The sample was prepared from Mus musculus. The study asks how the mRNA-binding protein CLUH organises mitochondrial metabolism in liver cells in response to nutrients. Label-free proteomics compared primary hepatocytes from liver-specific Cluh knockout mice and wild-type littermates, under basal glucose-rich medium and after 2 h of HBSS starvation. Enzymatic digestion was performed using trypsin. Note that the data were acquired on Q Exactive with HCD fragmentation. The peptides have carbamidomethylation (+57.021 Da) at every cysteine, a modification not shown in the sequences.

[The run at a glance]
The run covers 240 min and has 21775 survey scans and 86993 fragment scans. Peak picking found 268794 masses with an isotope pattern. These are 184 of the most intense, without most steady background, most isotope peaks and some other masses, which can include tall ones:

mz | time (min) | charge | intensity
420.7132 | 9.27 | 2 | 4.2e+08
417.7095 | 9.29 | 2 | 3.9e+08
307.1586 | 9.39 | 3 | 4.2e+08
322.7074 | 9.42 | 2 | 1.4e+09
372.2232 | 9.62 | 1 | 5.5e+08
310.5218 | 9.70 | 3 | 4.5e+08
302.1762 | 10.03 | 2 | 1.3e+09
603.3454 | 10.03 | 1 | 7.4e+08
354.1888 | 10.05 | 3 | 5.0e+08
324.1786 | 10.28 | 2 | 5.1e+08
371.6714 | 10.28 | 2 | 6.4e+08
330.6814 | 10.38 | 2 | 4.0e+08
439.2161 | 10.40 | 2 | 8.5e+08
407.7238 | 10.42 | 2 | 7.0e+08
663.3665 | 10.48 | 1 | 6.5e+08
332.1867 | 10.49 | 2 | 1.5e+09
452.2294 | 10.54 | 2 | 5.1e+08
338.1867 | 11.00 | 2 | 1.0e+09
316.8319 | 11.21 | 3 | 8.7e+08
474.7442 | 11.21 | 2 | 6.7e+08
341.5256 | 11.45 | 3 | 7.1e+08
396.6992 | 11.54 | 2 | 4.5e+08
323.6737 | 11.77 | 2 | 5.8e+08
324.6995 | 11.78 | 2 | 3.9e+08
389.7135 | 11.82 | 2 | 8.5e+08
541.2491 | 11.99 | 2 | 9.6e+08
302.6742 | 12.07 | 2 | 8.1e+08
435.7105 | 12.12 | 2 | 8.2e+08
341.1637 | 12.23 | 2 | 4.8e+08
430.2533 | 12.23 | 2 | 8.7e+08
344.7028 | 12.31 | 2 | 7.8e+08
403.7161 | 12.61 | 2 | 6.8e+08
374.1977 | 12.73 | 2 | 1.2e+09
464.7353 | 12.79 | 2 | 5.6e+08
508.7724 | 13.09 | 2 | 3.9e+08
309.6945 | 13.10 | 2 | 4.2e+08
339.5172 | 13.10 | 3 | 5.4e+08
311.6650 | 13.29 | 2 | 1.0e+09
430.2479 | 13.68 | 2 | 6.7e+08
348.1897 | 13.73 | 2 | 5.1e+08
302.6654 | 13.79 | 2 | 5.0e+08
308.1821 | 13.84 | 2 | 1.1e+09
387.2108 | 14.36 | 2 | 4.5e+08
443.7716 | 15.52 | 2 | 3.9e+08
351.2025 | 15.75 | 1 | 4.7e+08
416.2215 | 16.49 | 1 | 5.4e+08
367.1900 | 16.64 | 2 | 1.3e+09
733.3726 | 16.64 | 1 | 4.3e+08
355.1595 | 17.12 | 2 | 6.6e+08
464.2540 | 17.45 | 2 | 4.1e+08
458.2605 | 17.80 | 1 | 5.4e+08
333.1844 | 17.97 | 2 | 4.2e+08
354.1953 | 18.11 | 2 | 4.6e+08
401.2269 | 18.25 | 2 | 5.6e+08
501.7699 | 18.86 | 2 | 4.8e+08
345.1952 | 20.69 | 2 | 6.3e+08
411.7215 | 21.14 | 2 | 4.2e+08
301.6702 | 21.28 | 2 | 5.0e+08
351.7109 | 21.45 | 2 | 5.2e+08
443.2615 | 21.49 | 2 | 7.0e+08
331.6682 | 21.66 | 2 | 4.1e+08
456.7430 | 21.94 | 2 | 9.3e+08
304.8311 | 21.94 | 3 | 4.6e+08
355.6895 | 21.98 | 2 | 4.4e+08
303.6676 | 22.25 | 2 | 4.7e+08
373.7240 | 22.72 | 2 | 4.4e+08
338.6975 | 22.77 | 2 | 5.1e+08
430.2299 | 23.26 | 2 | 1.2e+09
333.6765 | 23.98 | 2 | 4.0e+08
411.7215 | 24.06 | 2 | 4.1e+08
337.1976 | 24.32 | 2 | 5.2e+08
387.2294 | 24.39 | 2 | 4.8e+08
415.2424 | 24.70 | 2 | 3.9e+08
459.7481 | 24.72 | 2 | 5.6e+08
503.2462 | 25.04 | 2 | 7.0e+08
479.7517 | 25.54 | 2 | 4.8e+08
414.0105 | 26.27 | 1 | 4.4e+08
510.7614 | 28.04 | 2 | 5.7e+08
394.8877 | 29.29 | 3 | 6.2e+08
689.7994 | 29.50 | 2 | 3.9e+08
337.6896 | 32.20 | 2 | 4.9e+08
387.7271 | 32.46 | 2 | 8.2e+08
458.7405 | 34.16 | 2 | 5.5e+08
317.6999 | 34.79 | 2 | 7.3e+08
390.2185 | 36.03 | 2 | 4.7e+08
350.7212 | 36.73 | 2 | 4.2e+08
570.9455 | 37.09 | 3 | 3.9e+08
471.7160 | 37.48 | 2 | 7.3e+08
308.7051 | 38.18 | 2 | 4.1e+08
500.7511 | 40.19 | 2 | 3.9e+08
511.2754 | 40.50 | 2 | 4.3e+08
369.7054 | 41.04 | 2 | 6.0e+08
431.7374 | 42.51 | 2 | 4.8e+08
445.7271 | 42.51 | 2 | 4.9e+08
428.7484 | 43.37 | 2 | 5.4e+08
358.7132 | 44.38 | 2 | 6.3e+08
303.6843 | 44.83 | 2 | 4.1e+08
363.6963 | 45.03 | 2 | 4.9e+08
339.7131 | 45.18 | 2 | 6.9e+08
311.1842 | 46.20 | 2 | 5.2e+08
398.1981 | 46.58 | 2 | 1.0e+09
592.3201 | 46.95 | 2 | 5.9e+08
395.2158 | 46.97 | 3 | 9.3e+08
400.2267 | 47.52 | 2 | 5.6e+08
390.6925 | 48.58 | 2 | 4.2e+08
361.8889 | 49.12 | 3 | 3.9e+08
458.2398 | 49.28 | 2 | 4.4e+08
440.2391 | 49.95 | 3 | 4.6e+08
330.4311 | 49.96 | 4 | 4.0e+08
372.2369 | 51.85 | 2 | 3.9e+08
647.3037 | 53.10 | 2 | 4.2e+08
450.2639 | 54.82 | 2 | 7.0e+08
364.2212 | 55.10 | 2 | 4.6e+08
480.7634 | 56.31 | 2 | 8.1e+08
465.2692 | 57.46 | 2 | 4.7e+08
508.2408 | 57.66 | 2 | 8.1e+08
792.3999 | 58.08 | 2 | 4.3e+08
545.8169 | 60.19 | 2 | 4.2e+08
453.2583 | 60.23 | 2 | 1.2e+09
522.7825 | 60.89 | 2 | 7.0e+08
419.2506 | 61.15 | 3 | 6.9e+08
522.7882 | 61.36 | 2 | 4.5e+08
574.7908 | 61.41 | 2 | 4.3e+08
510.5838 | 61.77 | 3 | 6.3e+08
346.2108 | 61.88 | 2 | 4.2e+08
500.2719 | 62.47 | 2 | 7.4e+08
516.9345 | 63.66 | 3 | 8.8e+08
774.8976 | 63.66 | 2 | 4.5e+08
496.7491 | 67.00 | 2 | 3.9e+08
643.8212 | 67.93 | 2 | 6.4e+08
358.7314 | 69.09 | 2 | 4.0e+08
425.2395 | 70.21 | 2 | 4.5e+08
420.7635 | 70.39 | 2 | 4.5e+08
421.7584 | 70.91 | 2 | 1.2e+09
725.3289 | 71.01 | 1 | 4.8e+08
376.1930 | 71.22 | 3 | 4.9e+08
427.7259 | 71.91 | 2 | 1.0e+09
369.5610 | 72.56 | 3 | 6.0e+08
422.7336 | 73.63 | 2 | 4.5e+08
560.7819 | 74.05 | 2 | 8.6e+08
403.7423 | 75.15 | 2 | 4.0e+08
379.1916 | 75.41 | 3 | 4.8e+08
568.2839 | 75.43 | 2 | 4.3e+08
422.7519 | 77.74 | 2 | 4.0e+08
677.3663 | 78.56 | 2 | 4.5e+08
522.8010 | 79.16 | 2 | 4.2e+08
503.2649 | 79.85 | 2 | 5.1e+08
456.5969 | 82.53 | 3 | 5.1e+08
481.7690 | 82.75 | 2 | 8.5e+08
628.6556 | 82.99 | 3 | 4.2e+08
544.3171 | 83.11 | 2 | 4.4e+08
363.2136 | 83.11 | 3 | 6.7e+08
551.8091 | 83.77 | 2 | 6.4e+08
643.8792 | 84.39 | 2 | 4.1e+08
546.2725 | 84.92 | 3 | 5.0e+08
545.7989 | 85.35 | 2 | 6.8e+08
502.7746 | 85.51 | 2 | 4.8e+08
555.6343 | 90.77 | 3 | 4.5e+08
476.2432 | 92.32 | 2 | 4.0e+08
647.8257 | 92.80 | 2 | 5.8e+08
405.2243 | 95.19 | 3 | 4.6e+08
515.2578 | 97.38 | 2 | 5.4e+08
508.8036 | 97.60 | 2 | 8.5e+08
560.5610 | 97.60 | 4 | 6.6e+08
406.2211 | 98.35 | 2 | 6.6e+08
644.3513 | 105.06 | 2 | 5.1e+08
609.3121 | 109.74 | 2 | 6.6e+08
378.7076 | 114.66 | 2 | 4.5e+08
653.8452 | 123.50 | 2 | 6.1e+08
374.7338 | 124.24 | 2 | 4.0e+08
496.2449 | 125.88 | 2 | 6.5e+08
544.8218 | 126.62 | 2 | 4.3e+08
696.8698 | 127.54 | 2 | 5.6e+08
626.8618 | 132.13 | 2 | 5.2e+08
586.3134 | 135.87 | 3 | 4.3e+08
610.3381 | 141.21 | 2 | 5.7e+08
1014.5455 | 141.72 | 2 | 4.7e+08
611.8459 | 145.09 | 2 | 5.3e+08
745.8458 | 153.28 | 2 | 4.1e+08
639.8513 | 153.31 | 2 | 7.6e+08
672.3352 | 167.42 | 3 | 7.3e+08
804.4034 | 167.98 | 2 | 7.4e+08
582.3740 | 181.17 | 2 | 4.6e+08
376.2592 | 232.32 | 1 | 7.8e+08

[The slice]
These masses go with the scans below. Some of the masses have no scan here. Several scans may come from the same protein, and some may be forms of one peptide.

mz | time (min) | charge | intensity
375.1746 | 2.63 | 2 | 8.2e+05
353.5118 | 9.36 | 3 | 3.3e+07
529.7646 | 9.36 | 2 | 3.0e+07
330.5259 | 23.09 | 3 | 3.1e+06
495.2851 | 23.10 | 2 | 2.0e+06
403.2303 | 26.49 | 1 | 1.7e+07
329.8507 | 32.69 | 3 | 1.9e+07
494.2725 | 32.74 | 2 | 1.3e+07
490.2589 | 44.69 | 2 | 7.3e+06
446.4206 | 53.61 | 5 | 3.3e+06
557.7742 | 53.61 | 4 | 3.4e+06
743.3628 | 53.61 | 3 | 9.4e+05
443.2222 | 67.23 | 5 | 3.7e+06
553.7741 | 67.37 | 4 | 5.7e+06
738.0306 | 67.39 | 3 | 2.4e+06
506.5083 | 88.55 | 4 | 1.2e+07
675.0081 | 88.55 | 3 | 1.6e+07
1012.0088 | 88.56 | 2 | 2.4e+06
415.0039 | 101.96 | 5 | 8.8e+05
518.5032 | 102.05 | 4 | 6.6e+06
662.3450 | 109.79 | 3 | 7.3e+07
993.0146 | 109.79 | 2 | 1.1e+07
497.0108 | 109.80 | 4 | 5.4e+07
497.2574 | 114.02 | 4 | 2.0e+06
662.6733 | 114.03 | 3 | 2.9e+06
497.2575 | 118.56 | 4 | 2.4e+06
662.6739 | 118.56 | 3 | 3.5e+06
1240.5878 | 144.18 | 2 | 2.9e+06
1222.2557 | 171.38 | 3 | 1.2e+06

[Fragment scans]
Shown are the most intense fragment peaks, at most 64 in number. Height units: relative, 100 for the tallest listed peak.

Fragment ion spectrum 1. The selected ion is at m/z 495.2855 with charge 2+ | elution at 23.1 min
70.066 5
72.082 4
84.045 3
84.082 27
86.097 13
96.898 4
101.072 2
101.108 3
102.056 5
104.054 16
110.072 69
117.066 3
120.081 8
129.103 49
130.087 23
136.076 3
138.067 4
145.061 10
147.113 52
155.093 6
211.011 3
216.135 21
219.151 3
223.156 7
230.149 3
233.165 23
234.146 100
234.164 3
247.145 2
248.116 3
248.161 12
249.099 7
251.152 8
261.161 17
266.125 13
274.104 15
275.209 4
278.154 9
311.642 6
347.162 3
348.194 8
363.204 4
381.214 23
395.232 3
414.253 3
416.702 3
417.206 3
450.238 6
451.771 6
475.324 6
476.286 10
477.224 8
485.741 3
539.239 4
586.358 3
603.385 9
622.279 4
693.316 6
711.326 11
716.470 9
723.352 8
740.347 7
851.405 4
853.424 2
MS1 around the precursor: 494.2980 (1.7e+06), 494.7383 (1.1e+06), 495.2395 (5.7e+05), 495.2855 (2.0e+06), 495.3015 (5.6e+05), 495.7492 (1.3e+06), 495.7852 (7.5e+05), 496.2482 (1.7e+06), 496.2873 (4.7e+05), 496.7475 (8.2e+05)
Assigned peaks: y1 = 147.11, y2 = 275.21, y4 = 475.32, y5 = 603.39, y6 = 716.47, y8^2+ = 451.77, b2 = 145.06, b3 = 274.10, y1-H2O = 129.10, y1-NH3 = 130.09, y5-NH3 = 586.36, y7-H2O^2+ = 414.25, a2 = 117.07, imm(E-H2O) = 84.05, imm(K-NH3) = 84.08, imm(L/I) = 86.10, imm(Q) = 101.07, imm(K) = 101.11, imm(E) = 102.06
Best match: SGEIQSLKK (0.99)
Another precursor seems to contribute: HQCITAMK/2 at m/z 494.74, with b2 = 266.13, y2 = 278.15, y4 = 450.24, b4 = 539.24, b6 = 711.33, y6 = 723.35

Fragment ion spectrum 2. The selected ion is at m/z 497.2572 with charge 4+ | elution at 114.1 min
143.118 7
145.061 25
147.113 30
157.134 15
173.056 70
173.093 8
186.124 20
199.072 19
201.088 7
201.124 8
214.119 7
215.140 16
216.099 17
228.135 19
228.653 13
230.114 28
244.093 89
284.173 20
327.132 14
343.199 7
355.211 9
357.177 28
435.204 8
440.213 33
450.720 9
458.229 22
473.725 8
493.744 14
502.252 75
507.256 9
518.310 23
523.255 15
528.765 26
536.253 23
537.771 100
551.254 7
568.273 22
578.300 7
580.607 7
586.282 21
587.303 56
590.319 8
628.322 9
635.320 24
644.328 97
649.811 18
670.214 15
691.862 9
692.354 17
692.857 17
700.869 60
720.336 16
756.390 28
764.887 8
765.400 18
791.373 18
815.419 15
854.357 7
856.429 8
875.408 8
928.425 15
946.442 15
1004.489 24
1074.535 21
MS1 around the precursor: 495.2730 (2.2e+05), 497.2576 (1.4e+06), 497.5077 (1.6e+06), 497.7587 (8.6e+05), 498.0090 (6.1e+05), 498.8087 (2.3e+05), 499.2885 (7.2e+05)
Assigned peaks: y1 = 147.11, y2 = 284.17, y3 = 355.21, y7 = 856.43, y8^2+ = 502.25, y9 = 1074.54, y9^2+ = 537.77, y10^2+ = 587.30, y11^2+ = 644.33, y12^2+ = 700.87, y14^2+ = 815.42, b2 = 173.06, b3 = 244.09, b4 = 357.18, b5 = 458.23, b6 = 586.28, y8-NH3^2+ = 493.74, y9-H2O^2+ = 528.77, y10-H2O^2+ = 578.30, y11-H2O^2+ = 635.32, y12-H2O^2+ = 691.86, y12-NH3^2+ = 692.35, y13-NH3^2+ = 756.39, b5-H2O = 440.21, b6-H2O = 568.27, a2 = 145.06, a3 = 216.10, Q(+0.98)A-CO internal = 173.09, NV-CO internal = 186.12, Q(+0.98)A internal = 201.09, NV internal = 214.12, LT internal = 215.14, LN internal = 228.14, TQ internal = 230.11, LTQ internal = 343.20, y12-NH3^2+ 13C = 692.86
Best match: DGALTQLNVAFSREQ(+0.98)AHK (0.95)

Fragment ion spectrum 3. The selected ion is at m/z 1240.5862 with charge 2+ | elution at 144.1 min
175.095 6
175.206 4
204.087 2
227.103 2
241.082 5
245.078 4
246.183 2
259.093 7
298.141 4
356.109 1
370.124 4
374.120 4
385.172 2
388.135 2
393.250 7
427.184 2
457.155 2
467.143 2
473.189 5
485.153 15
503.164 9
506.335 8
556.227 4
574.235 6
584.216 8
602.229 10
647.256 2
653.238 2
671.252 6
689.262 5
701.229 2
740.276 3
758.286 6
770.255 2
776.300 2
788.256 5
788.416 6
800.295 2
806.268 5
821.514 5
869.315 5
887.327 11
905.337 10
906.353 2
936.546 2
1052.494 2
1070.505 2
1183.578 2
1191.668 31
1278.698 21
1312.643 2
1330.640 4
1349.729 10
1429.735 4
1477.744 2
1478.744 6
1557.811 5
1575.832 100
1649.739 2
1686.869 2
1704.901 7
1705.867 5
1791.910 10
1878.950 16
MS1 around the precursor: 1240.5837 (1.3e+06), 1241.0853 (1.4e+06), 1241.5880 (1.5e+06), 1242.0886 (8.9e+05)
Assigned peaks: y2 = 246.18, y3 = 393.25, y4 = 506.34, y7 = 821.51, y8 = 936.55, y11 = 1191.67, y12 = 1278.70, y13 = 1349.73, y15 = 1575.83, y15^2+ = 788.42, y17 = 1791.91, y18 = 1878.95, b2 = 259.09, b3 = 388.14, b4 = 503.16, b5 = 602.23, b6 = 689.26, b7 = 776.30, b8 = 905.34, y15-H2O = 1557.81, y16-H2O = 1686.87, b2-H2O = 241.08, b3-H2O = 370.12, b4-H2O = 485.15, b5-H2O = 584.22, b6-H2O = 671.25, b7-H2O = 758.29, b8-H2O = 887.33, a5 = 574.24, EP internal = 227.10, ED internal = 245.08, PEA internal = 298.14, EED-H2O internal = 356.11, EED internal = 374.12, PEAS internal = 385.17, EPEA internal = 427.18, EEDV internal = 473.19
Best match: EEEDVSSEPEASPSADTTILFVK (0.99)

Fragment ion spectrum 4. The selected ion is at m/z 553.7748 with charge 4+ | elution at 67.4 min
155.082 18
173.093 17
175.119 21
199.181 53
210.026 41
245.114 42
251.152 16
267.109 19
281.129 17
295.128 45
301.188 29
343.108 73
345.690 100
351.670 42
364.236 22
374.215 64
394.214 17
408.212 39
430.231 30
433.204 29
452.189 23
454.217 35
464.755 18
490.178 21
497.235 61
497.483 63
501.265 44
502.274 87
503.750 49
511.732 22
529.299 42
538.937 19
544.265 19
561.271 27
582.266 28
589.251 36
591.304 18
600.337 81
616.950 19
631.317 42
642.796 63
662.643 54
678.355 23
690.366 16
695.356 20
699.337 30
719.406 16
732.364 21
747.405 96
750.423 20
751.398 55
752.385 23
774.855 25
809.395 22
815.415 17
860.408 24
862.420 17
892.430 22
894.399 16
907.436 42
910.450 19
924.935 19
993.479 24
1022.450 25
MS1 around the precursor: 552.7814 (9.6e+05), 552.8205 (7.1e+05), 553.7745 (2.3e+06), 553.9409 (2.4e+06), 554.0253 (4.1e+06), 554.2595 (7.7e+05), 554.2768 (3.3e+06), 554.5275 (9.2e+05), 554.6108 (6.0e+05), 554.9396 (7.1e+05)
Assigned peaks: y6 = 690.37, y6^2+ = 345.69, y8 = 862.42, y9 = 1022.45, y9^2+ = 511.73, y10^2+ = 561.27, y11^2+ = 642.80, y12^2+ = 699.34, y16^2+ = 860.41, y17^2+ = 924.94, y17^3+ = 616.95, y18^3+ = 662.64, y18^4+ = 497.24, b3 = 364.24, b7 = 678.36, b8 = 815.42, b8^2+ = 408.21, b9^2+ = 464.76, a2 = 199.18, y18^4+ 13C = 497.48
Best match: LIHEGGAHIYVCGDARNMAK (0.99)
Another precursor seems to contribute: EACFAVEGPK/2 at m/z 554.26, with y3 = 301.19, y4 = 430.23, y5 = 529.30, y6 = 600.34, y7 = 747.41, y8 = 907.44

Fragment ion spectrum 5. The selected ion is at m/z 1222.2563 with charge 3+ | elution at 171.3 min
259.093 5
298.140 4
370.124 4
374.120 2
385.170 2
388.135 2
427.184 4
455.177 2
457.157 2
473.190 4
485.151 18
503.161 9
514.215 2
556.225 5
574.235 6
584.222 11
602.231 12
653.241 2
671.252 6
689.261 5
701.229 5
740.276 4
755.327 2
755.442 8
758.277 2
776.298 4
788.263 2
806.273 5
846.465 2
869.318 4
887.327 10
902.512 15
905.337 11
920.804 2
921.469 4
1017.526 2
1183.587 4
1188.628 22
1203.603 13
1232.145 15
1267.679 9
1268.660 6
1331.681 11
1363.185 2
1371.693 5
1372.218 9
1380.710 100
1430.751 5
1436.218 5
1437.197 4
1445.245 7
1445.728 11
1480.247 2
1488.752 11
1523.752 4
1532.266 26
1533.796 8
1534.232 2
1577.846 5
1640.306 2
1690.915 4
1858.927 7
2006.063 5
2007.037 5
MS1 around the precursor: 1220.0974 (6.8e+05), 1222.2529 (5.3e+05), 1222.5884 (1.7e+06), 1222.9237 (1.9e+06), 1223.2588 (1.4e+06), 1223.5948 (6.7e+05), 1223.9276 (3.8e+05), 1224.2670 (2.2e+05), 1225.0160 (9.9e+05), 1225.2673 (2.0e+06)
Against scan 3, this peptide measures about 1184.59 Da heavier. Shared peaks include that scan's b2, b3, b4, b5, b6, b7 and b8. Moved by the same mass, divided by the ion's charge: that scan's y2 to 1430.75 (y13 here), y3 to 1577.85 (y14 here), y4 to 1690.92 (y15 here), y15^2+ to 1380.71 (y26^2+ here).
Assigned peaks: y7 = 755.44, y8 = 902.51, y9 = 1017.53, y11 = 1203.60, y12 = 1331.68, y13 = 1430.75, y14 = 1577.85, y15 = 1690.92, y22^2+ = 1188.63, y23^2+ = 1232.15, y24^2+ = 1267.68, y26^2+ = 1380.71, y27^2+ = 1445.25, y28^2+ = 1488.75, y29^2+ = 1532.27, b2 = 259.09, b3 = 388.14, b4 = 503.16, b5 = 602.23, b6 = 689.26, b7 = 776.30, b8 = 905.34, y26-H2O^2+ = 1371.69, y27-H2O^2+ = 1436.22, y28-NH3^2+ = 1480.25, y29-NH3^2+ = 1523.75, b3-H2O = 370.12, b4-H2O = 485.15, b5-H2O = 584.22, b6-H2O = 671.25, b7-H2O = 758.28, b8-H2O = 887.33, a5 = 574.24, PEA internal = 298.14, EED internal = 374.12, PEAS internal = 385.17, EPEA internal = 427.18, EEDV internal = 473.19
Best match: EEEDVSSEPEASPSADTTILFVKGEDFPANNIVK (0.99)

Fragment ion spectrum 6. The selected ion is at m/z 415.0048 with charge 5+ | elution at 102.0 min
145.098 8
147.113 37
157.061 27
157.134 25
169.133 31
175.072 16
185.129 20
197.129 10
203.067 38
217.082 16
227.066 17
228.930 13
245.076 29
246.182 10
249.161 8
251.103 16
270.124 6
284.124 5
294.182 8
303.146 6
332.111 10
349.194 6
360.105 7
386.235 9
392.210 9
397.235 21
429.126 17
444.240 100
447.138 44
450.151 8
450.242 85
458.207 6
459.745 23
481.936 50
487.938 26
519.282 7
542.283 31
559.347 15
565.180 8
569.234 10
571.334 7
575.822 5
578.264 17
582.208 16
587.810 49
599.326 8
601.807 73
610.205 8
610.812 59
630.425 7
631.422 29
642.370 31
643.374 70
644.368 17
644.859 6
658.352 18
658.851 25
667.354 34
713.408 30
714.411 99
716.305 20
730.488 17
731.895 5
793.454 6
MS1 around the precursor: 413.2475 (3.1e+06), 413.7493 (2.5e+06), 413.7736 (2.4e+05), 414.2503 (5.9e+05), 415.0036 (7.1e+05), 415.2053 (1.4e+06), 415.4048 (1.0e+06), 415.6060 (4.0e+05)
Assigned peaks: y1 = 147.11, y6^2+ = 386.24, y10^3+ = 450.24, y11^3+ = 487.94, y12^3+ = 542.28, b2 = 203.07, b3 = 332.11, b4 = 447.14, b5 = 610.21, b4-H2O = 429.13, a2 = 175.07, a5 = 582.21, DED internal = 360.11
Best match: SDEDYLYREELARFHK (0.90)

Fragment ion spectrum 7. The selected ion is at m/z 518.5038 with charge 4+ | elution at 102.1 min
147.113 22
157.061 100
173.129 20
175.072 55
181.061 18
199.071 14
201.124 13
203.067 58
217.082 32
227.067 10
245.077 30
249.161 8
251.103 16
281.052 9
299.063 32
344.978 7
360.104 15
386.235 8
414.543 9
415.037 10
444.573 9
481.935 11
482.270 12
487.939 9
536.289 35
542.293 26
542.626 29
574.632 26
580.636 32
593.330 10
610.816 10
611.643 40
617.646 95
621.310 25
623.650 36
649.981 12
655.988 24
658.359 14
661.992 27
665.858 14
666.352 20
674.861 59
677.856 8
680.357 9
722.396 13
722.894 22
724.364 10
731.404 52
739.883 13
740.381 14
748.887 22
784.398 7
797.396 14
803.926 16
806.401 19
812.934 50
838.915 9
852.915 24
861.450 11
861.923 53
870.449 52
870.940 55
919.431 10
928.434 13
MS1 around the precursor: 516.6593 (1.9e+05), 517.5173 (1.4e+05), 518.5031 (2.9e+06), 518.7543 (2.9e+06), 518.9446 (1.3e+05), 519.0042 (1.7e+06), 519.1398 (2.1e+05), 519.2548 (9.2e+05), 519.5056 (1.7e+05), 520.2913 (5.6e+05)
Same neutral mass as scan 6, at another charge and at about the same time. The peaks in common include scan 6's b2, y1, y6^2+, y11^3+ and y12^3+.
Assigned peaks: y1 = 147.11, y6^2+ = 386.24, y9^2+ = 593.33, y10^2+ = 674.86, y11^2+ = 731.40, y11^3+ = 487.94, y12^2+ = 812.93, y12^3+ = 542.29, y13^2+ = 870.45, y13^3+ = 580.64, y14^3+ = 623.65, y15^3+ = 661.99, b2 = 203.07, y10-H2O^2+ = 665.86, y10-NH3^2+ = 666.35, y11-H2O^2+ = 722.40, y11-NH3^2+ = 722.89, y12-H2O^2+ = 803.93, y13-H2O^2+ = 861.45, a2 = 175.07, DE-CO internal = 217.08, DE-H2O internal = 227.07, DE internal = 245.08, DED internal = 360.10, y12^3+ 13C = 542.63
Best match: SDEDYLYREELARFHK (0.99)

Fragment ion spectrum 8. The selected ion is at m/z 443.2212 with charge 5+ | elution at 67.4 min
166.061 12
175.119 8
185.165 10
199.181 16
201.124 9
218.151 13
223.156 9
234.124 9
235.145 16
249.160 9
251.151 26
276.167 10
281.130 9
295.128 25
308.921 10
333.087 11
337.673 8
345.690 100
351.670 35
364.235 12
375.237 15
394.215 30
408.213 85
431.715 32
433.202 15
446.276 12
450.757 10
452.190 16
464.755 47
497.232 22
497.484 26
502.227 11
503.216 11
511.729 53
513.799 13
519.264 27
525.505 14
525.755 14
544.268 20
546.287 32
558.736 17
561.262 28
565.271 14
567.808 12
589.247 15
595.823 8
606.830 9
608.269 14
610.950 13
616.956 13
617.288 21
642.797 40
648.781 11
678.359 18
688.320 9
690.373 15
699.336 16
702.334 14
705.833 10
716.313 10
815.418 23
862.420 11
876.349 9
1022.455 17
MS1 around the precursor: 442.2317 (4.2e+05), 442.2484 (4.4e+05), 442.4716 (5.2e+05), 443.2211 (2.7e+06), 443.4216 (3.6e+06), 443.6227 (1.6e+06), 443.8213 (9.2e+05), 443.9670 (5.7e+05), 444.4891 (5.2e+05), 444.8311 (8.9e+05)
Same neutral mass as scan 4, in a different charge state and at about the same time. Recurring here: scan 4's y6^2+, y8, y9, y9^2+, y10^2+, y11^2+, y12^2+ and y17^3+.
Assigned peaks: y2 = 218.15, y6 = 690.37, y6^2+ = 345.69, y8 = 862.42, y8^2+ = 431.72, y9 = 1022.46, y9^2+ = 511.73, y10^2+ = 561.26, y11^2+ = 642.80, y12^2+ = 699.34, y17^3+ = 616.96, b3 = 364.24, b7 = 678.36, b8 = 815.42, b8^2+ = 408.21, b9^2+ = 464.76, b10^2+ = 546.29, b11^2+ = 595.82, y2-NH3 = 201.12, y9-NH3^2+ = 503.22, a2 = 199.18, IH-CO internal = 223.16, IH internal = 251.15, CGD internal = 333.09, y17^3+ 13C = 617.29
Best match: LIHEGGAHIYVCGDARNMAK (0.90)

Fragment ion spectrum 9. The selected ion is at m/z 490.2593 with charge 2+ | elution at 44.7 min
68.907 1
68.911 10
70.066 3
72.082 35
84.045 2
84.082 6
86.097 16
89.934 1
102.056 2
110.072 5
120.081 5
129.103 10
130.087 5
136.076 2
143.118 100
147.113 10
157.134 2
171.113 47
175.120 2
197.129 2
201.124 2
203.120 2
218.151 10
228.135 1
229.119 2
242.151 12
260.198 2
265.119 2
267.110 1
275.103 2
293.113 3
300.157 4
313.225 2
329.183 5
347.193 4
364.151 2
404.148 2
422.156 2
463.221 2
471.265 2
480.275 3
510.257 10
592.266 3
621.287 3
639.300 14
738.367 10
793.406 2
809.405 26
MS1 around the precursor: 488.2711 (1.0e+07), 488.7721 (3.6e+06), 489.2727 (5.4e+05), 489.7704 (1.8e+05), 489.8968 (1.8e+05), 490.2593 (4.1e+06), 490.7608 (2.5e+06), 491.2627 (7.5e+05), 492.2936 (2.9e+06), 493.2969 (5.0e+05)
Assigned peaks: y1 = 147.11, y2 = 218.15, y3 = 347.19, y4 = 510.26, y5 = 639.30, y6 = 738.37, y7 = 809.41, b2 = 171.11, b3 = 242.15, y1-H2O = 129.10, y1-NH3 = 130.09, y2-NH3 = 201.12, y3-H2O = 329.18, y5-H2O = 621.29, a2 = 143.12, VE internal = 229.12, EY-CO internal = 265.12, EY-H2O internal = 275.10, EY internal = 293.11, AVE internal = 300.16, YEA internal = 364.15, EYE-H2O internal = 404.15, EYE internal = 422.16, AVEY internal = 463.22, imm(V) = 72.08, imm(E-H2O) = 84.05, imm(K-NH3) = 84.08, imm(E) = 102.06, imm(Y) = 136.08
Best match: AVAVEYEAK (0.99)

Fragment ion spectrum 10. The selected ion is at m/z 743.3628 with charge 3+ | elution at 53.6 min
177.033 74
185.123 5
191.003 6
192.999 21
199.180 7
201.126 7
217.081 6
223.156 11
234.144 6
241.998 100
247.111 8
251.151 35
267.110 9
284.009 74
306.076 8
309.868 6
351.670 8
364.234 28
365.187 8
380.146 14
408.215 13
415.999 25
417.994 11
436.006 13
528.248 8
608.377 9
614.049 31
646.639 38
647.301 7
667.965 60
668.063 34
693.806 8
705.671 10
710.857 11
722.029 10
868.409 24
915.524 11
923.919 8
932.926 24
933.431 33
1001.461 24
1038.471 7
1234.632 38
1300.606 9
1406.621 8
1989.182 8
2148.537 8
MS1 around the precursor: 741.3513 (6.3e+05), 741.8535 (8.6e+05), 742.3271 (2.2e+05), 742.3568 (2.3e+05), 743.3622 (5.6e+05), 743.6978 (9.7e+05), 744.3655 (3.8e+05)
Compared with scan 4, the neutral mass is about 16.00 Da heavier. Shared peaks include scan 4's b3 and b8^2+. Shifted by that mass, divided by the ion's charge: that scan's y16^2+ to 868.41, y17^2+ to 932.93.
Assigned peaks: y3 = 365.19, y16^2+ = 868.41, y17^2+ = 932.93, y18^2+ = 1001.46, y19^3+ = 705.67, b3 = 364.23, b8^2+ = 408.22, y2-NH3 = 201.13, y17-H2O^2+ = 923.92, a2 = 199.18, parent-CH4SO^3+ = 722.03, y17^2+ 13C = 933.43
Best match: LIHEGGAHIYVCGDARNM(+15.99)AK (0.90)

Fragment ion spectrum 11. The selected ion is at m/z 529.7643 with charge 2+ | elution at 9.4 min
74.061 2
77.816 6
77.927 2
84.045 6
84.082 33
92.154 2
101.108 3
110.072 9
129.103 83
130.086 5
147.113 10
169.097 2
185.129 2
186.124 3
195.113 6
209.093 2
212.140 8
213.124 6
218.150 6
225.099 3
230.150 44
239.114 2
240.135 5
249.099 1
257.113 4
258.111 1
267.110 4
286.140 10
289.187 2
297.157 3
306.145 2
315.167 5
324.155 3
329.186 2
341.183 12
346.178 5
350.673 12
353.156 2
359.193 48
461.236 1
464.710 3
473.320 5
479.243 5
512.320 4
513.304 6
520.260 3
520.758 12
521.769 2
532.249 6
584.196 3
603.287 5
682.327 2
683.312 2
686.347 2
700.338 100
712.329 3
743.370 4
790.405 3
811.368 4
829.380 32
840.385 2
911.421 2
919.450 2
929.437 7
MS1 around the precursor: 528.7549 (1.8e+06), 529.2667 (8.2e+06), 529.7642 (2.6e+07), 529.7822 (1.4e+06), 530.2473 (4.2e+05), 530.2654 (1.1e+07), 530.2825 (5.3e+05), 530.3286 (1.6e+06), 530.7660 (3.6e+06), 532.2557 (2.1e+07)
Assigned peaks: y5 = 532.25, y6 = 603.29, y7 = 700.34, y7^2+ = 350.67, y8 = 829.38, y9^2+ = 479.24, b2 = 230.15, b3 = 359.19, y7-H2O = 682.33, y7-NH3 = 683.31, y8-H2O = 811.37, b2-H2O = 212.14, b2-NH3 = 213.12, b3-H2O = 341.18, a1 = 74.06, parent-H2O^2+ = 520.76, PA internal = 169.10, AGE internal = 258.11, imm(E-H2O) = 84.05, imm(K-NH3) = 84.08, imm(K) = 101.11
Best match: TKEPAGENGR (0.99)

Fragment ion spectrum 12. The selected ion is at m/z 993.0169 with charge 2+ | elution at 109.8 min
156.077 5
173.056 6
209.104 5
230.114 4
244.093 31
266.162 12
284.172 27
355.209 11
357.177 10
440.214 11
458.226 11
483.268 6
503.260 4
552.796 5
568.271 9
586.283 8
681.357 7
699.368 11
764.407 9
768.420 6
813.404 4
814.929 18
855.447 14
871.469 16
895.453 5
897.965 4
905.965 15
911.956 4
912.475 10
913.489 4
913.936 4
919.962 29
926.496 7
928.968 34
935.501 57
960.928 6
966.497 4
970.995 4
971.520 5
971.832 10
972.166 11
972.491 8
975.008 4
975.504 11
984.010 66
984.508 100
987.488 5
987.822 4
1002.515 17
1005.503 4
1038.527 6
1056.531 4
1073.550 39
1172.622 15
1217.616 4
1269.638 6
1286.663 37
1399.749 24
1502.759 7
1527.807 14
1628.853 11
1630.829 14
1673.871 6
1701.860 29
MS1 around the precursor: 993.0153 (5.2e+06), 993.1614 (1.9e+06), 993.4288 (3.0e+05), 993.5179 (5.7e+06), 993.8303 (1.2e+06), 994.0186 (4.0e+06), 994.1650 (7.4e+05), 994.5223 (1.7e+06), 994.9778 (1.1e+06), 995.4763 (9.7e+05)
Relative to scan 2, this peptide measures about 0.98 Da lighter. Recurring here: scan 2's b2, b3, b4, b5, b6, y2 and y3. Moved by the same mass, divided by the ion's charge: that scan's y7 to 855.45, y9 to 1073.55, y14^2+ to 814.93.
Assigned peaks: y2 = 284.17, y3 = 355.21, y4 = 483.27, y6 = 768.42, y7 = 855.45, y8 = 1002.52, y9 = 1073.55, y10 = 1172.62, y11 = 1286.66, y12 = 1399.75, y13 = 1527.81, y13^2+ = 764.41, y14 = 1628.85, y14^2+ = 814.93, y15^2+ = 871.47, y17^2+ = 935.50, b2 = 173.06, b3 = 244.09, b4 = 357.18, b5 = 458.23, b6 = 586.28, b7 = 699.37, b8 = 813.40, b9 = 912.48, b12 = 1217.62, b14 = 1502.76, b15 = 1630.83, b16 = 1701.86, b17^2+ = 919.96, y2-H2O = 266.16, y9-NH3 = 1056.53, y11-NH3 = 1269.64, y17-H2O^2+ = 926.50, b5-H2O = 440.21, b6-H2O = 568.27, b7-H2O = 681.36, b9-NH3 = 895.45, b10-NH3 = 966.50, a16 = 1673.87, parent-H2O^2+ = 984.01, parent-NH3^2+ = 984.51, AH internal = 209.10, TQ internal = 230.11
Best match: DGALTQLNVAFSREQAHK (0.99)

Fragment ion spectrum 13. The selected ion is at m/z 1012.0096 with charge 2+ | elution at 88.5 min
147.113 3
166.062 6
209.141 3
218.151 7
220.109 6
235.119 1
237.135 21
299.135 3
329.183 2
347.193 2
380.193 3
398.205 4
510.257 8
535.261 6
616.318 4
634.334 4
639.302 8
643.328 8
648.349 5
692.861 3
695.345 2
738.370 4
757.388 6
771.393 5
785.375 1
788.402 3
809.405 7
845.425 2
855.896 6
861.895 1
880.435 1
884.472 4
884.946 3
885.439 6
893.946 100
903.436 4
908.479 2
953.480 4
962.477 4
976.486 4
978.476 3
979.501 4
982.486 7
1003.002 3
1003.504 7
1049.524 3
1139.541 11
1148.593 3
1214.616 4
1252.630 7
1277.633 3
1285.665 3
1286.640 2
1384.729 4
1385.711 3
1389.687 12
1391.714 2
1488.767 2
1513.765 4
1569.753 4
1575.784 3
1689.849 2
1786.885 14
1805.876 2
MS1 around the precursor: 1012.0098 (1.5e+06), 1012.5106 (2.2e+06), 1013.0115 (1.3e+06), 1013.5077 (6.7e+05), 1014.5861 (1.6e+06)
Against scan 9, the neutral mass is about 1043.50 Da heavier. Recurring here: scan 9's y1, y2, y3, y4, y5, y6 and y7. Moved by the same mass: that scan's b2 to 1214.62 (b11 here), b3 to 1285.67 (b12 here).
Assigned peaks: y1 = 147.11, y2 = 218.15, y3 = 347.19, y4 = 510.26, y5 = 639.30, y6 = 738.37, y7 = 809.41, y8 = 908.48, y9 = 979.50, y10 = 1139.54, y11 = 1252.63, y12 = 1389.69, y12^2+ = 695.35, y13 = 1488.77, y14 = 1575.78, y14^2+ = 788.40, y15 = 1689.85, y15^2+ = 845.43, y16 = 1786.89, y16^2+ = 893.95, y17^2+ = 962.48, b2 = 237.14, b5 = 535.26, b6 = 634.33, b7 = 771.39, b8 = 884.47, b11 = 1214.62, b12 = 1285.67, b12^2+ = 643.33, b13 = 1384.73, b13^2+ = 692.86, b14 = 1513.77, b14^2+ = 757.39, b16 = 1805.88, b16^2+ = 903.44, y3-H2O = 329.18, y16-H2O^2+ = 884.95, y16-NH3^2+ = 885.44, y17-H2O^2+ = 953.48, b6-H2O = 616.32, a2 = 209.14, parent-H2O^2+ = 1003.00, parent-NH3^2+ = 1003.50, HP internal = 235.12, PNS internal = 299.14, PNSV internal = 398.21, PNSVHI internal = 648.35
Best match: VHPNSVHICAVAVEYEAK (0.99)

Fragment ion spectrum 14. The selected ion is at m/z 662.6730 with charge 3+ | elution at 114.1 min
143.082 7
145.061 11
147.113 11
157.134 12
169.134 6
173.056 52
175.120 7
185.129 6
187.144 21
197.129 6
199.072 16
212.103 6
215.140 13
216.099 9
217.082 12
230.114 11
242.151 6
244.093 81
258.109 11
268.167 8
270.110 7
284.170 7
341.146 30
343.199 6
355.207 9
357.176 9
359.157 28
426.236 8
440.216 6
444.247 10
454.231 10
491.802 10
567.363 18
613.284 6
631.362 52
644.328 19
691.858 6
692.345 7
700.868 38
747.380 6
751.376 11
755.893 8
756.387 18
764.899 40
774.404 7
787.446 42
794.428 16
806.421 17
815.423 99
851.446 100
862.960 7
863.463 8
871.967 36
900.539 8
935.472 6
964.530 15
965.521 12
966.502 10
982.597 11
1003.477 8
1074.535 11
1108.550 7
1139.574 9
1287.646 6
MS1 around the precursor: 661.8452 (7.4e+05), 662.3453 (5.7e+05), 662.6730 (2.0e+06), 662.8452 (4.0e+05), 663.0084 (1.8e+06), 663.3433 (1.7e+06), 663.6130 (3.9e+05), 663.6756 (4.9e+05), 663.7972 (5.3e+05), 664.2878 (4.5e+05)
Same neutral mass as scan 2, in a different charge state and at about the same time. Shared peaks include that scan's b4, y1, y2, y3, y9, y11^2+, y12^2+ and y14^2+.
Assigned peaks: y1 = 147.11, y2 = 284.17, y3 = 355.21, y9 = 1074.54, y11 = 1287.65, y11^2+ = 644.33, y12^2+ = 700.87, y13^2+ = 764.90, y14^2+ = 815.42, y15^2+ = 871.97, b2 = 173.06, b3 = 244.09, b4 = 357.18, y12-H2O^2+ = 691.86, y13-H2O^2+ = 755.89, y13-NH3^2+ = 756.39, y14-H2O^2+ = 806.42, y15-H2O^2+ = 862.96, b5-H2O = 440.22, b10-NH3 = 966.50, a2 = 145.06, a3 = 216.10, AL-CO internal = 157.13, AL internal = 185.13, LT-CO internal = 187.14, LT-H2O internal = 197.13, TQ-H2O internal = 212.10, LT internal = 215.14, TQ internal = 230.11, QL internal = 242.15, LTQ internal = 343.20, y15-H2O^2+ 13C = 863.46
Best match: DGALTQLNVAFSREQ(+0.98)AHK (0.90)

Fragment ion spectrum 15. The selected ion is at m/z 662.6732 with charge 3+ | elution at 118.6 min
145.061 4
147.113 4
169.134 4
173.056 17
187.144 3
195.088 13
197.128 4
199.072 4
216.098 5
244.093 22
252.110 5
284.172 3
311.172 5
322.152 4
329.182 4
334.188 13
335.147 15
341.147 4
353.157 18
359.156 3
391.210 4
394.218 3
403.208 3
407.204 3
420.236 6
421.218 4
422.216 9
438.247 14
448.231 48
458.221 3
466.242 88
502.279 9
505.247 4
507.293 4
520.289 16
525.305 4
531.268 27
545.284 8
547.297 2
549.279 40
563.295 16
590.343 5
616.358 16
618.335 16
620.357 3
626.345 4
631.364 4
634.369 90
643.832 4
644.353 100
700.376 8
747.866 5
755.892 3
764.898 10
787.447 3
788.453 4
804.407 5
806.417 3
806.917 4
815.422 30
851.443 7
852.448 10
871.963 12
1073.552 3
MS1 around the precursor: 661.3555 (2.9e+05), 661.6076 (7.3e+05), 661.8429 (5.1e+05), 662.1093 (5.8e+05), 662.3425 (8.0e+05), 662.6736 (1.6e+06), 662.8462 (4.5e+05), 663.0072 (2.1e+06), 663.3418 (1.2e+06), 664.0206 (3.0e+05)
The same precursor as scan 14, but 5 min later. A modification may sit on another residue here, which would move the fragments between the two sites. Shared peaks include that scan's b2, b3, y1, y2, y13^2+, y14^2+ and y15^2+.
Assigned peaks: y1 = 147.11, y2 = 284.17, y9 = 1073.55, y11^2+ = 643.83, y12^2+ = 700.38, y13^2+ = 764.90, y14^2+ = 815.42, y15^2+ = 871.96, b2 = 173.06, b3 = 244.09, b5 = 458.22, y4-NH3 = 466.24, y13-H2O^2+ = 755.89, y14-H2O^2+ = 806.42, a2 = 145.06, a3 = 216.10, FSR internal = 391.21, y14-H2O^2+ 13C = 806.92
Best match: DGALTQ(+0.98)LNVAFSREQAHK (0.98)

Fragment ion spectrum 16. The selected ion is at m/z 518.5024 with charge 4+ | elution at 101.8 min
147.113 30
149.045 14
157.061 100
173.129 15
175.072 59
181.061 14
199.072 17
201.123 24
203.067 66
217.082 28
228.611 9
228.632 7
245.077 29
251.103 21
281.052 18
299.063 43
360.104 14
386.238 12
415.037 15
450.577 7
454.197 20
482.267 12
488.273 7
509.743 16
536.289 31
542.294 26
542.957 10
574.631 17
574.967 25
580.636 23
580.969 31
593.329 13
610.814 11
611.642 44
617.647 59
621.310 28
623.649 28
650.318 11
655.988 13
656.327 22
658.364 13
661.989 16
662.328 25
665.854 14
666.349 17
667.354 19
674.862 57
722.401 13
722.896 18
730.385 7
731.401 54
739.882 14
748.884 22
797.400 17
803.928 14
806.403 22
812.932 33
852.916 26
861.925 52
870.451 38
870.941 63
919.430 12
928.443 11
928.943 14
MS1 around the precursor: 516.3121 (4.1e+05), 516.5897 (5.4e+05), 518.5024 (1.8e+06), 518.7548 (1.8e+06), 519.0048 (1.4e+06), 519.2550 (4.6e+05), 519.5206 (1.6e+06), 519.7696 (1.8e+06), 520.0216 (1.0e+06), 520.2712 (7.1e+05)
Same precursor as scan 7 and at about the same time. The peaks in common include scan 7's y10^2+, y11^2+, y12^2+, y12^3+, y13^2+, y13^3+, y14^3+ and y15^3+.
Assigned peaks: y1 = 147.11, y6^2+ = 386.24, y9^2+ = 593.33, y10^2+ = 674.86, y11^2+ = 731.40, y12^2+ = 812.93, y12^3+ = 542.29, y13^2+ = 870.45, y13^3+ = 580.64, y14^3+ = 623.65, y15^3+ = 661.99, b2 = 203.07, y10-H2O^2+ = 665.85, y10-NH3^2+ = 666.35, y11-H2O^2+ = 722.40, y11-NH3^2+ = 722.90, y12-H2O^2+ = 803.93, y13-NH3^2+ = 861.93, a2 = 175.07, DED internal = 360.10, y13^3+ 13C = 580.97, y15^3+ 13C = 662.33
Best match: SDEDYLYREELARFHK (0.99)

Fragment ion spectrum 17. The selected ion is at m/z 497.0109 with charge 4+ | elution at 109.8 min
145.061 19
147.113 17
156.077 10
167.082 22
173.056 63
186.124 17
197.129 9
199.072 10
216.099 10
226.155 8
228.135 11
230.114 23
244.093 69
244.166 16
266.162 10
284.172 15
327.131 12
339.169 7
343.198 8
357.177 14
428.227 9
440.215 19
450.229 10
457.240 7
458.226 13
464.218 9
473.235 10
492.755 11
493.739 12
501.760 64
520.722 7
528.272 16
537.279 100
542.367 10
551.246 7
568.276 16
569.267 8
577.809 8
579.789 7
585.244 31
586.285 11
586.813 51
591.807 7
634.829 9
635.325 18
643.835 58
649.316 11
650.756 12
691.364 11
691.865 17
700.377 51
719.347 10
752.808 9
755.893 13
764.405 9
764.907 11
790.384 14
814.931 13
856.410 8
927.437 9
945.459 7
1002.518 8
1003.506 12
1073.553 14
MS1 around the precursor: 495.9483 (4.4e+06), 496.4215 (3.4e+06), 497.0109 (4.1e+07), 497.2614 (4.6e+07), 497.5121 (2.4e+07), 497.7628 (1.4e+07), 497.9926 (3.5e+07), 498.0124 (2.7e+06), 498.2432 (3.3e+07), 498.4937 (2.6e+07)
Same neutral mass as scan 12, at another charge and at about the same time. Shared peaks include that scan's b4, b5, b6, y2, y8, y9, y13^2+ and y14^2+.
Assigned peaks: y1 = 147.11, y2 = 284.17, y7^2+ = 428.23, y8 = 1002.52, y8^2+ = 501.76, y9 = 1073.55, y9^2+ = 537.28, y10^2+ = 586.81, y11^2+ = 643.84, y12^2+ = 700.38, y13^2+ = 764.41, y14^2+ = 814.93, b2 = 173.06, b3 = 244.09, b4 = 357.18, b5 = 458.23, b6 = 586.29, y2-H2O = 266.16, y9-H2O^2+ = 528.27, y10-H2O^2+ = 577.81, y11-H2O^2+ = 634.83, y11-NH3^2+ = 635.33, y12-NH3^2+ = 691.87, y13-NH3^2+ = 755.89, b4-H2O = 339.17, b5-H2O = 440.22, b6-H2O = 568.28, a2 = 145.06, a3 = 216.10, parent-NH3^4+ = 492.76, LN internal = 228.14, TQ internal = 230.11, LTQ internal = 343.20, TQLN internal = 457.24, y13^2+ 13C = 764.91
Best match: DGALTQLNVAFSREQAHK (0.99)

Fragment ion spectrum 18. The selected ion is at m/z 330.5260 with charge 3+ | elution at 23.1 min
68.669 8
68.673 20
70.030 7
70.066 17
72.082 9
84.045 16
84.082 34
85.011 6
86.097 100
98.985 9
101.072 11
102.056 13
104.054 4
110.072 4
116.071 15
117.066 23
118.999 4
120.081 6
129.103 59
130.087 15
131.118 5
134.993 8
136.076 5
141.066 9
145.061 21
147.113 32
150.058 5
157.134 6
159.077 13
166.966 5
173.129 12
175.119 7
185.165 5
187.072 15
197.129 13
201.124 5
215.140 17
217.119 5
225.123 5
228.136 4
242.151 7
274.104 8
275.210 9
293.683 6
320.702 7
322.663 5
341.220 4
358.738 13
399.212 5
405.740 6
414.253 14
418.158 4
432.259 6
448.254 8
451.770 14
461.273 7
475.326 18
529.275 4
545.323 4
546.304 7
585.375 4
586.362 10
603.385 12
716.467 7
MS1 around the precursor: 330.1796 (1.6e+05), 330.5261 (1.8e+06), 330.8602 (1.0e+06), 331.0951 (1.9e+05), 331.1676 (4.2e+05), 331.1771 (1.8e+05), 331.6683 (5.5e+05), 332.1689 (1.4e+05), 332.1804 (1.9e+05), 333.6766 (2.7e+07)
The same neutral mass as scan 1, in a different charge state and at about the same time. Shared peaks include scan 1's b2, b3, y1, y2, y4, y5, y6 and y8^2+.
Assigned peaks: y1 = 147.11, y2 = 275.21, y4 = 475.33, y5 = 603.39, y6 = 716.47, y6^2+ = 358.74, y8^2+ = 451.77, b2 = 145.06, b3 = 274.10, y1-H2O = 129.10, y1-NH3 = 130.09, y5-H2O = 585.38, y5-NH3 = 586.36, y5-NH3^2+ = 293.68, y7-H2O^2+ = 414.25, a2 = 117.07, imm(E-H2O) = 84.05, imm(K-NH3) = 84.08, imm(L/I) = 86.10, imm(Q) = 101.07, imm(E) = 102.06
Best match: SGEIQSLKK (0.99)

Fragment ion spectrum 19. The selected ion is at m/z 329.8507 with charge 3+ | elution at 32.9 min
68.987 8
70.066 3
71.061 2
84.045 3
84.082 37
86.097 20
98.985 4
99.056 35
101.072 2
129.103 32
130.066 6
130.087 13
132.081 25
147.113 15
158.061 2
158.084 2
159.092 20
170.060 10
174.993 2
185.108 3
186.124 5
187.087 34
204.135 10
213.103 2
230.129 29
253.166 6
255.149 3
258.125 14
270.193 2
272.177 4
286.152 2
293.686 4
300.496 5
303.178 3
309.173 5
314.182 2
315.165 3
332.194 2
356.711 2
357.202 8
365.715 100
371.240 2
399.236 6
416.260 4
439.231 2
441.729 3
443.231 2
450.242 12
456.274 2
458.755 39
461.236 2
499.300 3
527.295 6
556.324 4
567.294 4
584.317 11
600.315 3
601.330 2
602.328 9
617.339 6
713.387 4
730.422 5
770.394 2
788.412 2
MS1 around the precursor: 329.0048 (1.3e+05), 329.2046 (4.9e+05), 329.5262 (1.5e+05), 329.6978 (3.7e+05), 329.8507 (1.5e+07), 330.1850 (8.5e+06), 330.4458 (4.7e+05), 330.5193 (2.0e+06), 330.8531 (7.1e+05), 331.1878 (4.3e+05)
Assigned peaks: y1 = 147.11, y2 = 204.14, y3 = 332.19, y4 = 461.24, y5 = 617.34, y5^2+ = 309.17, y6 = 730.42, y6^2+ = 365.72, y7^2+ = 458.76, b2 = 258.13, y1-H2O = 129.10, y1-NH3 = 130.09, y2-H2O = 186.12, y3-H2O = 314.18, y3-NH3 = 315.17, y4-H2O = 443.23, y5-NH3 = 600.32, y6-H2O^2+ = 356.71, y6-NH3^2+ = 357.20, y7-NH3^2+ = 450.24, a2 = 230.13, LR internal = 270.19, RE internal = 286.15, LRE internal = 399.24, WLR internal = 456.27, LREQ internal = 527.30, imm(E-H2O) = 84.05, imm(K-NH3) = 84.08, imm(L/I) = 86.10, imm(Q) = 101.07, imm(W) = 159.09
Best match: AWLREQGK (0.99)

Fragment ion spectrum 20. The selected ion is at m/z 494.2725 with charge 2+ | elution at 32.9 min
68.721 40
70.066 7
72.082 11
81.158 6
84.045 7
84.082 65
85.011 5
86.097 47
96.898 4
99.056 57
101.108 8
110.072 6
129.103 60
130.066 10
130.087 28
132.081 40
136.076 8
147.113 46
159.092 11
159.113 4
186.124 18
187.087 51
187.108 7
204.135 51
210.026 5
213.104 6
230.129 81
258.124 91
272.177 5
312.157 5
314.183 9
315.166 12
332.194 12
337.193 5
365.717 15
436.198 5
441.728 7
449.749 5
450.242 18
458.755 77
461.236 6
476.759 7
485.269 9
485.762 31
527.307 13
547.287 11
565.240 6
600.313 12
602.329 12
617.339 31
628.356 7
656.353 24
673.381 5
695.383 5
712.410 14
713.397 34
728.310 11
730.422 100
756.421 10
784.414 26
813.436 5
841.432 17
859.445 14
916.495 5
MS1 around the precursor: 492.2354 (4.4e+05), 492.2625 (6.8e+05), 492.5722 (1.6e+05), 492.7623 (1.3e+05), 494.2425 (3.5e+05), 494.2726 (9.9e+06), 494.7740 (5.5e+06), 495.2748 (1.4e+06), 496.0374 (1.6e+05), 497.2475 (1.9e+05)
Same neutral mass as scan 19, at another charge and at about the same time. Shared peaks include that scan's y1, y2, y3, y4, y5, y6, y6^2+ and y7^2+.
Assigned peaks: y1 = 147.11, y2 = 204.14, y3 = 332.19, y4 = 461.24, y5 = 617.34, y6 = 730.42, y6^2+ = 365.72, y7 = 916.50, y7^2+ = 458.76, b2 = 258.12, b4 = 527.31, b5 = 656.35, b6 = 784.41, b7 = 841.43, y1-H2O = 129.10, y1-NH3 = 130.09, y2-H2O = 186.12, y2-NH3 = 187.11, y3-H2O = 314.18, y3-NH3 = 315.17, y5-NH3 = 600.31, y6-H2O = 712.41, y6-NH3 = 713.40, y7-H2O^2+ = 449.75, y7-NH3^2+ = 450.24, a2 = 230.13, a5 = 628.36, a6 = 756.42, a7 = 813.44, parent-H2O^2+ = 485.27, parent-NH3^2+ = 485.76, imm(E-H2O) = 84.05, imm(K-NH3) = 84.08, imm(L/I) = 86.10, imm(K) = 101.11, imm(W) = 159.09
Best match: AWLREQGK (0.99)

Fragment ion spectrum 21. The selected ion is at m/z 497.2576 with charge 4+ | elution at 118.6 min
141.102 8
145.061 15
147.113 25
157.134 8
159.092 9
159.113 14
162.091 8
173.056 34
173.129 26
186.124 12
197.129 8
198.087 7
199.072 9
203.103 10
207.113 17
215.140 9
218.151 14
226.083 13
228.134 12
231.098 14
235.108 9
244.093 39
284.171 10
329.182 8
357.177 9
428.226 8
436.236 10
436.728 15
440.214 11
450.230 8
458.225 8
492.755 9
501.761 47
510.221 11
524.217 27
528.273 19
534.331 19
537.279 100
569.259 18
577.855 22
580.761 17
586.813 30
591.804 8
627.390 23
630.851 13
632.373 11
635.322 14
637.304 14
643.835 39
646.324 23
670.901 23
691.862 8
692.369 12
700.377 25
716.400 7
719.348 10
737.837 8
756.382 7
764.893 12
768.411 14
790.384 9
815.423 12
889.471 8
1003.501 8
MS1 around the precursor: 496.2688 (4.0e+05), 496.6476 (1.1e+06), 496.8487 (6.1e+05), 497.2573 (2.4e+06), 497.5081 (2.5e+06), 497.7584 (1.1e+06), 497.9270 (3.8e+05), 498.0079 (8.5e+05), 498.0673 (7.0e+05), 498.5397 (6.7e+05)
The same precursor as scan 2, but 4 min later. A modification may sit on another residue here, which would move the fragments between the two sites. The peaks in common include that scan's b2, b3, b4, b5, y1, y2 and y14^2+.
Assigned peaks: y1 = 147.11, y2 = 284.17, y6 = 768.41, y7^2+ = 428.23, y8^2+ = 501.76, y9^2+ = 537.28, y10^2+ = 586.81, y11^2+ = 643.84, y12^2+ = 700.38, y13^2+ = 764.89, y14^2+ = 815.42, b2 = 173.06, b3 = 244.09, b4 = 357.18, b5 = 458.23, y9-H2O^2+ = 528.27, y11-NH3^2+ = 635.32, y12-NH3^2+ = 691.86, y13-NH3^2+ = 756.38, b3-H2O = 226.08, b5-H2O = 440.21, b6-H2O = 569.26, a2 = 145.06, a4 = 329.18, parent-H2O^4+ = 492.76, LT-H2O internal = 197.13, TQ(+0.98)-CO internal = 203.10, FS-CO internal = 207.11, LT internal = 215.14, LN internal = 228.13, TQ(+0.98) internal = 231.10, FS internal = 235.11, y12-NH3^2+ 13C = 692.37
Best match: DGALTQ(+0.98)LNVAFSREQAHK (0.99)

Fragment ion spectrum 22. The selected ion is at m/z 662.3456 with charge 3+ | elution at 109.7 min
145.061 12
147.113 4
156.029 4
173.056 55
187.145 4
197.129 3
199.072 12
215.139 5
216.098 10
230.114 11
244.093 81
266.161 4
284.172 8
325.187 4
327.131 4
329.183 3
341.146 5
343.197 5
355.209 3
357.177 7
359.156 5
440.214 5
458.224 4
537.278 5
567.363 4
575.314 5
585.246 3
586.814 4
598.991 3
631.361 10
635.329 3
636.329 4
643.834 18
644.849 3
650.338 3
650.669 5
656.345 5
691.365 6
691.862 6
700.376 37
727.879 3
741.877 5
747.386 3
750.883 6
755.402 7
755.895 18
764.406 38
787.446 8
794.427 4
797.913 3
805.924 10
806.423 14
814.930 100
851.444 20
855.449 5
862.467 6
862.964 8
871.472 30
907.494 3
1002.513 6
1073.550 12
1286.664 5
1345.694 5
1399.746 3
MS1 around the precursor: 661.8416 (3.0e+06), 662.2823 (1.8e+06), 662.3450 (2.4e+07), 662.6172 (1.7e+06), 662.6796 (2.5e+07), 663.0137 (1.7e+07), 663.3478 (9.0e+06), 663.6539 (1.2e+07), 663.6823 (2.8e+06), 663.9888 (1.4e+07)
Same neutral mass as scan 17, in a different charge state and at about the same time. Recurring here: that scan's y8, y9, y9^2+, y10^2+, y11^2+, y12^2+, y13^2+ and y14^2+.
Assigned peaks: y1 = 147.11, y2 = 284.17, y3 = 355.21, y7 = 855.45, y8 = 1002.51, y9 = 1073.55, y9^2+ = 537.28, y10^2+ = 586.81, y11 = 1286.66, y11^2+ = 643.83, y12 = 1399.75, y12^2+ = 700.38, y13^2+ = 764.41, y14^2+ = 814.93, y15^2+ = 871.47, b2 = 173.06, b3 = 244.09, b4 = 357.18, b5 = 458.22, y2-H2O = 266.16, y12-H2O^2+ = 691.37, y12-NH3^2+ = 691.86, y13-H2O^2+ = 755.40, y13-NH3^2+ = 755.90, y14-H2O^2+ = 805.92, y14-NH3^2+ = 806.42, y15-H2O^2+ = 862.47, y15-NH3^2+ = 862.96, b5-H2O = 440.21, a2 = 145.06, a3 = 216.10, a4 = 329.18, parent-H2O^3+ = 656.35, LT-CO internal = 187.15, LT-H2O internal = 197.13, LT internal = 215.14, TQ internal = 230.11, LTQ-H2O internal = 325.19, LTQ internal = 343.20
Best match: DGALTQLNVAFSREQAHK (0.99)

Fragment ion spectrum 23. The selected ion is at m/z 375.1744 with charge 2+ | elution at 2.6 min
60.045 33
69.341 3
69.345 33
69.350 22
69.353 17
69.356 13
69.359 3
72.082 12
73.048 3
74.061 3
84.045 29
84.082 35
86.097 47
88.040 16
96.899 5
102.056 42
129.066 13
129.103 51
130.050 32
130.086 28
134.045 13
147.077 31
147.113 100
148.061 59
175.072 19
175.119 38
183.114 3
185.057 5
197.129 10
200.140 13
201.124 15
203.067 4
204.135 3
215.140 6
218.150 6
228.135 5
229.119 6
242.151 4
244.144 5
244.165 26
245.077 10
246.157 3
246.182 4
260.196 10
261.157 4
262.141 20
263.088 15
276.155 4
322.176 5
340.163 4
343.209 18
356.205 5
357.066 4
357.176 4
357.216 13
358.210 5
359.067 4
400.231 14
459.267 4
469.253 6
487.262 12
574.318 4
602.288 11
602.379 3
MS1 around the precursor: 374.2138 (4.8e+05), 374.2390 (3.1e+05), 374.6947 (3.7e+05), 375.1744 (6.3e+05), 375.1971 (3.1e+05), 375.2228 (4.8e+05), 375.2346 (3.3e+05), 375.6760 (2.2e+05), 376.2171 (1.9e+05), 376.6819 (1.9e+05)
Assigned peaks: y1 = 148.06, y2 = 263.09, b2 = 244.14, b3 = 343.21, b4 = 400.23, b5 = 487.26, b6 = 602.29, y1-H2O = 130.05, y2-H2O = 245.08, b5-H2O = 469.25, a5 = 459.27, imm(S) = 60.05, imm(V) = 72.08, imm(E-H2O) = 84.05, imm(D) = 88.04, imm(E) = 102.06
Best match: RSVGSDE (0.98)

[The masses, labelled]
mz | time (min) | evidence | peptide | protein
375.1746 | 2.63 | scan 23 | RSVGSDE | Ssr1
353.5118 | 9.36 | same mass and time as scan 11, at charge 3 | TKEPAGENGR | Por
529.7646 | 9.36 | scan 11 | TKEPAGENGR | Por
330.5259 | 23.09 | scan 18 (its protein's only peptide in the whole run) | SGEIQSLKK | Small secreted protein interferon-induced (Q3U6J0) (rests on one peptide)
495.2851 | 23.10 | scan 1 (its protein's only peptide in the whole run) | SGEIQSLKK | Small secreted protein interferon-induced (Q3U6J0) (rests on one peptide)
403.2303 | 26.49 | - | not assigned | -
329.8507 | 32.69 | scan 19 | AWLREQGK | Por
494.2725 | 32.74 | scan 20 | AWLREQGK | Por
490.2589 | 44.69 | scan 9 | AVAVEYEAK | Por
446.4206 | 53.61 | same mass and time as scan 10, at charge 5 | LIHEGGAHIYVCGDARNM(+15.99)AK | Por
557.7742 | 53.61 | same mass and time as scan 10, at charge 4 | LIHEGGAHIYVCGDARNM(+15.99)AK | Por
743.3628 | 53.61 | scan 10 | LIHEGGAHIYVCGDARNM(+15.99)AK | Por
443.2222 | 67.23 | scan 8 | LIHEGGAHIYVCGDARNMAK | Por
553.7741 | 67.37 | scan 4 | LIHEGGAHIYVCGDARNMAK | Por
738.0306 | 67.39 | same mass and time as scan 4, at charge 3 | LIHEGGAHIYVCGDARNMAK | Por
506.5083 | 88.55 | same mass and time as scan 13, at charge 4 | VHPNSVHICAVAVEYEAK | Por
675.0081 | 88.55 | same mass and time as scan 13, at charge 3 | VHPNSVHICAVAVEYEAK | Por
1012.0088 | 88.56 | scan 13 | VHPNSVHICAVAVEYEAK | Por
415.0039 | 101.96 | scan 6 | SDEDYLYREELARFHK | Por
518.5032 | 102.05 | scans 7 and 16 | SDEDYLYREELARFHK | Por
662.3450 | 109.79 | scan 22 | DGALTQLNVAFSREQAHK | Por
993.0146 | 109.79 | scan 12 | DGALTQLNVAFSREQAHK | Por
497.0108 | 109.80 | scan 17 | DGALTQLNVAFSREQAHK | Por
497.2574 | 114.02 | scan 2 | DGALTQLNVAFSREQ(+0.98)AHK | Por
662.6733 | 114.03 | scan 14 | DGALTQLNVAFSREQ(+0.98)AHK | Por
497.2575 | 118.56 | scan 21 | DGALTQ(+0.98)LNVAFSREQAHK | Por
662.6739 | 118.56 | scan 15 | DGALTQ(+0.98)LNVAFSREQAHK | Por
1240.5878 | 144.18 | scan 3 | EEEDVSSEPEASPSADTTILFVK | Ssr1
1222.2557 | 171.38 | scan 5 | EEEDVSSEPEASPSADTTILFVKGEDFPANNIVK | Ssr1

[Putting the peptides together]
- Scans 2, 4, 6, 7, 8, 9, 10, 11, 12, 13, 14, 15, 16, 17, 19, 20, 21 and 22: 7 peptides of NADPH--cytochrome P450 reductase (Por, P37040). These scans cover residues 464-481, 496-505, 548-555, 569-602 and 619-638 of its 678 residues.
- Scans 3, 5 and 23: 3 peptides of Translocon-associated protein subunit alpha (Ssr1, Q9CY50). These scans cover residues 69-102 and 280-286 of its 286 residues.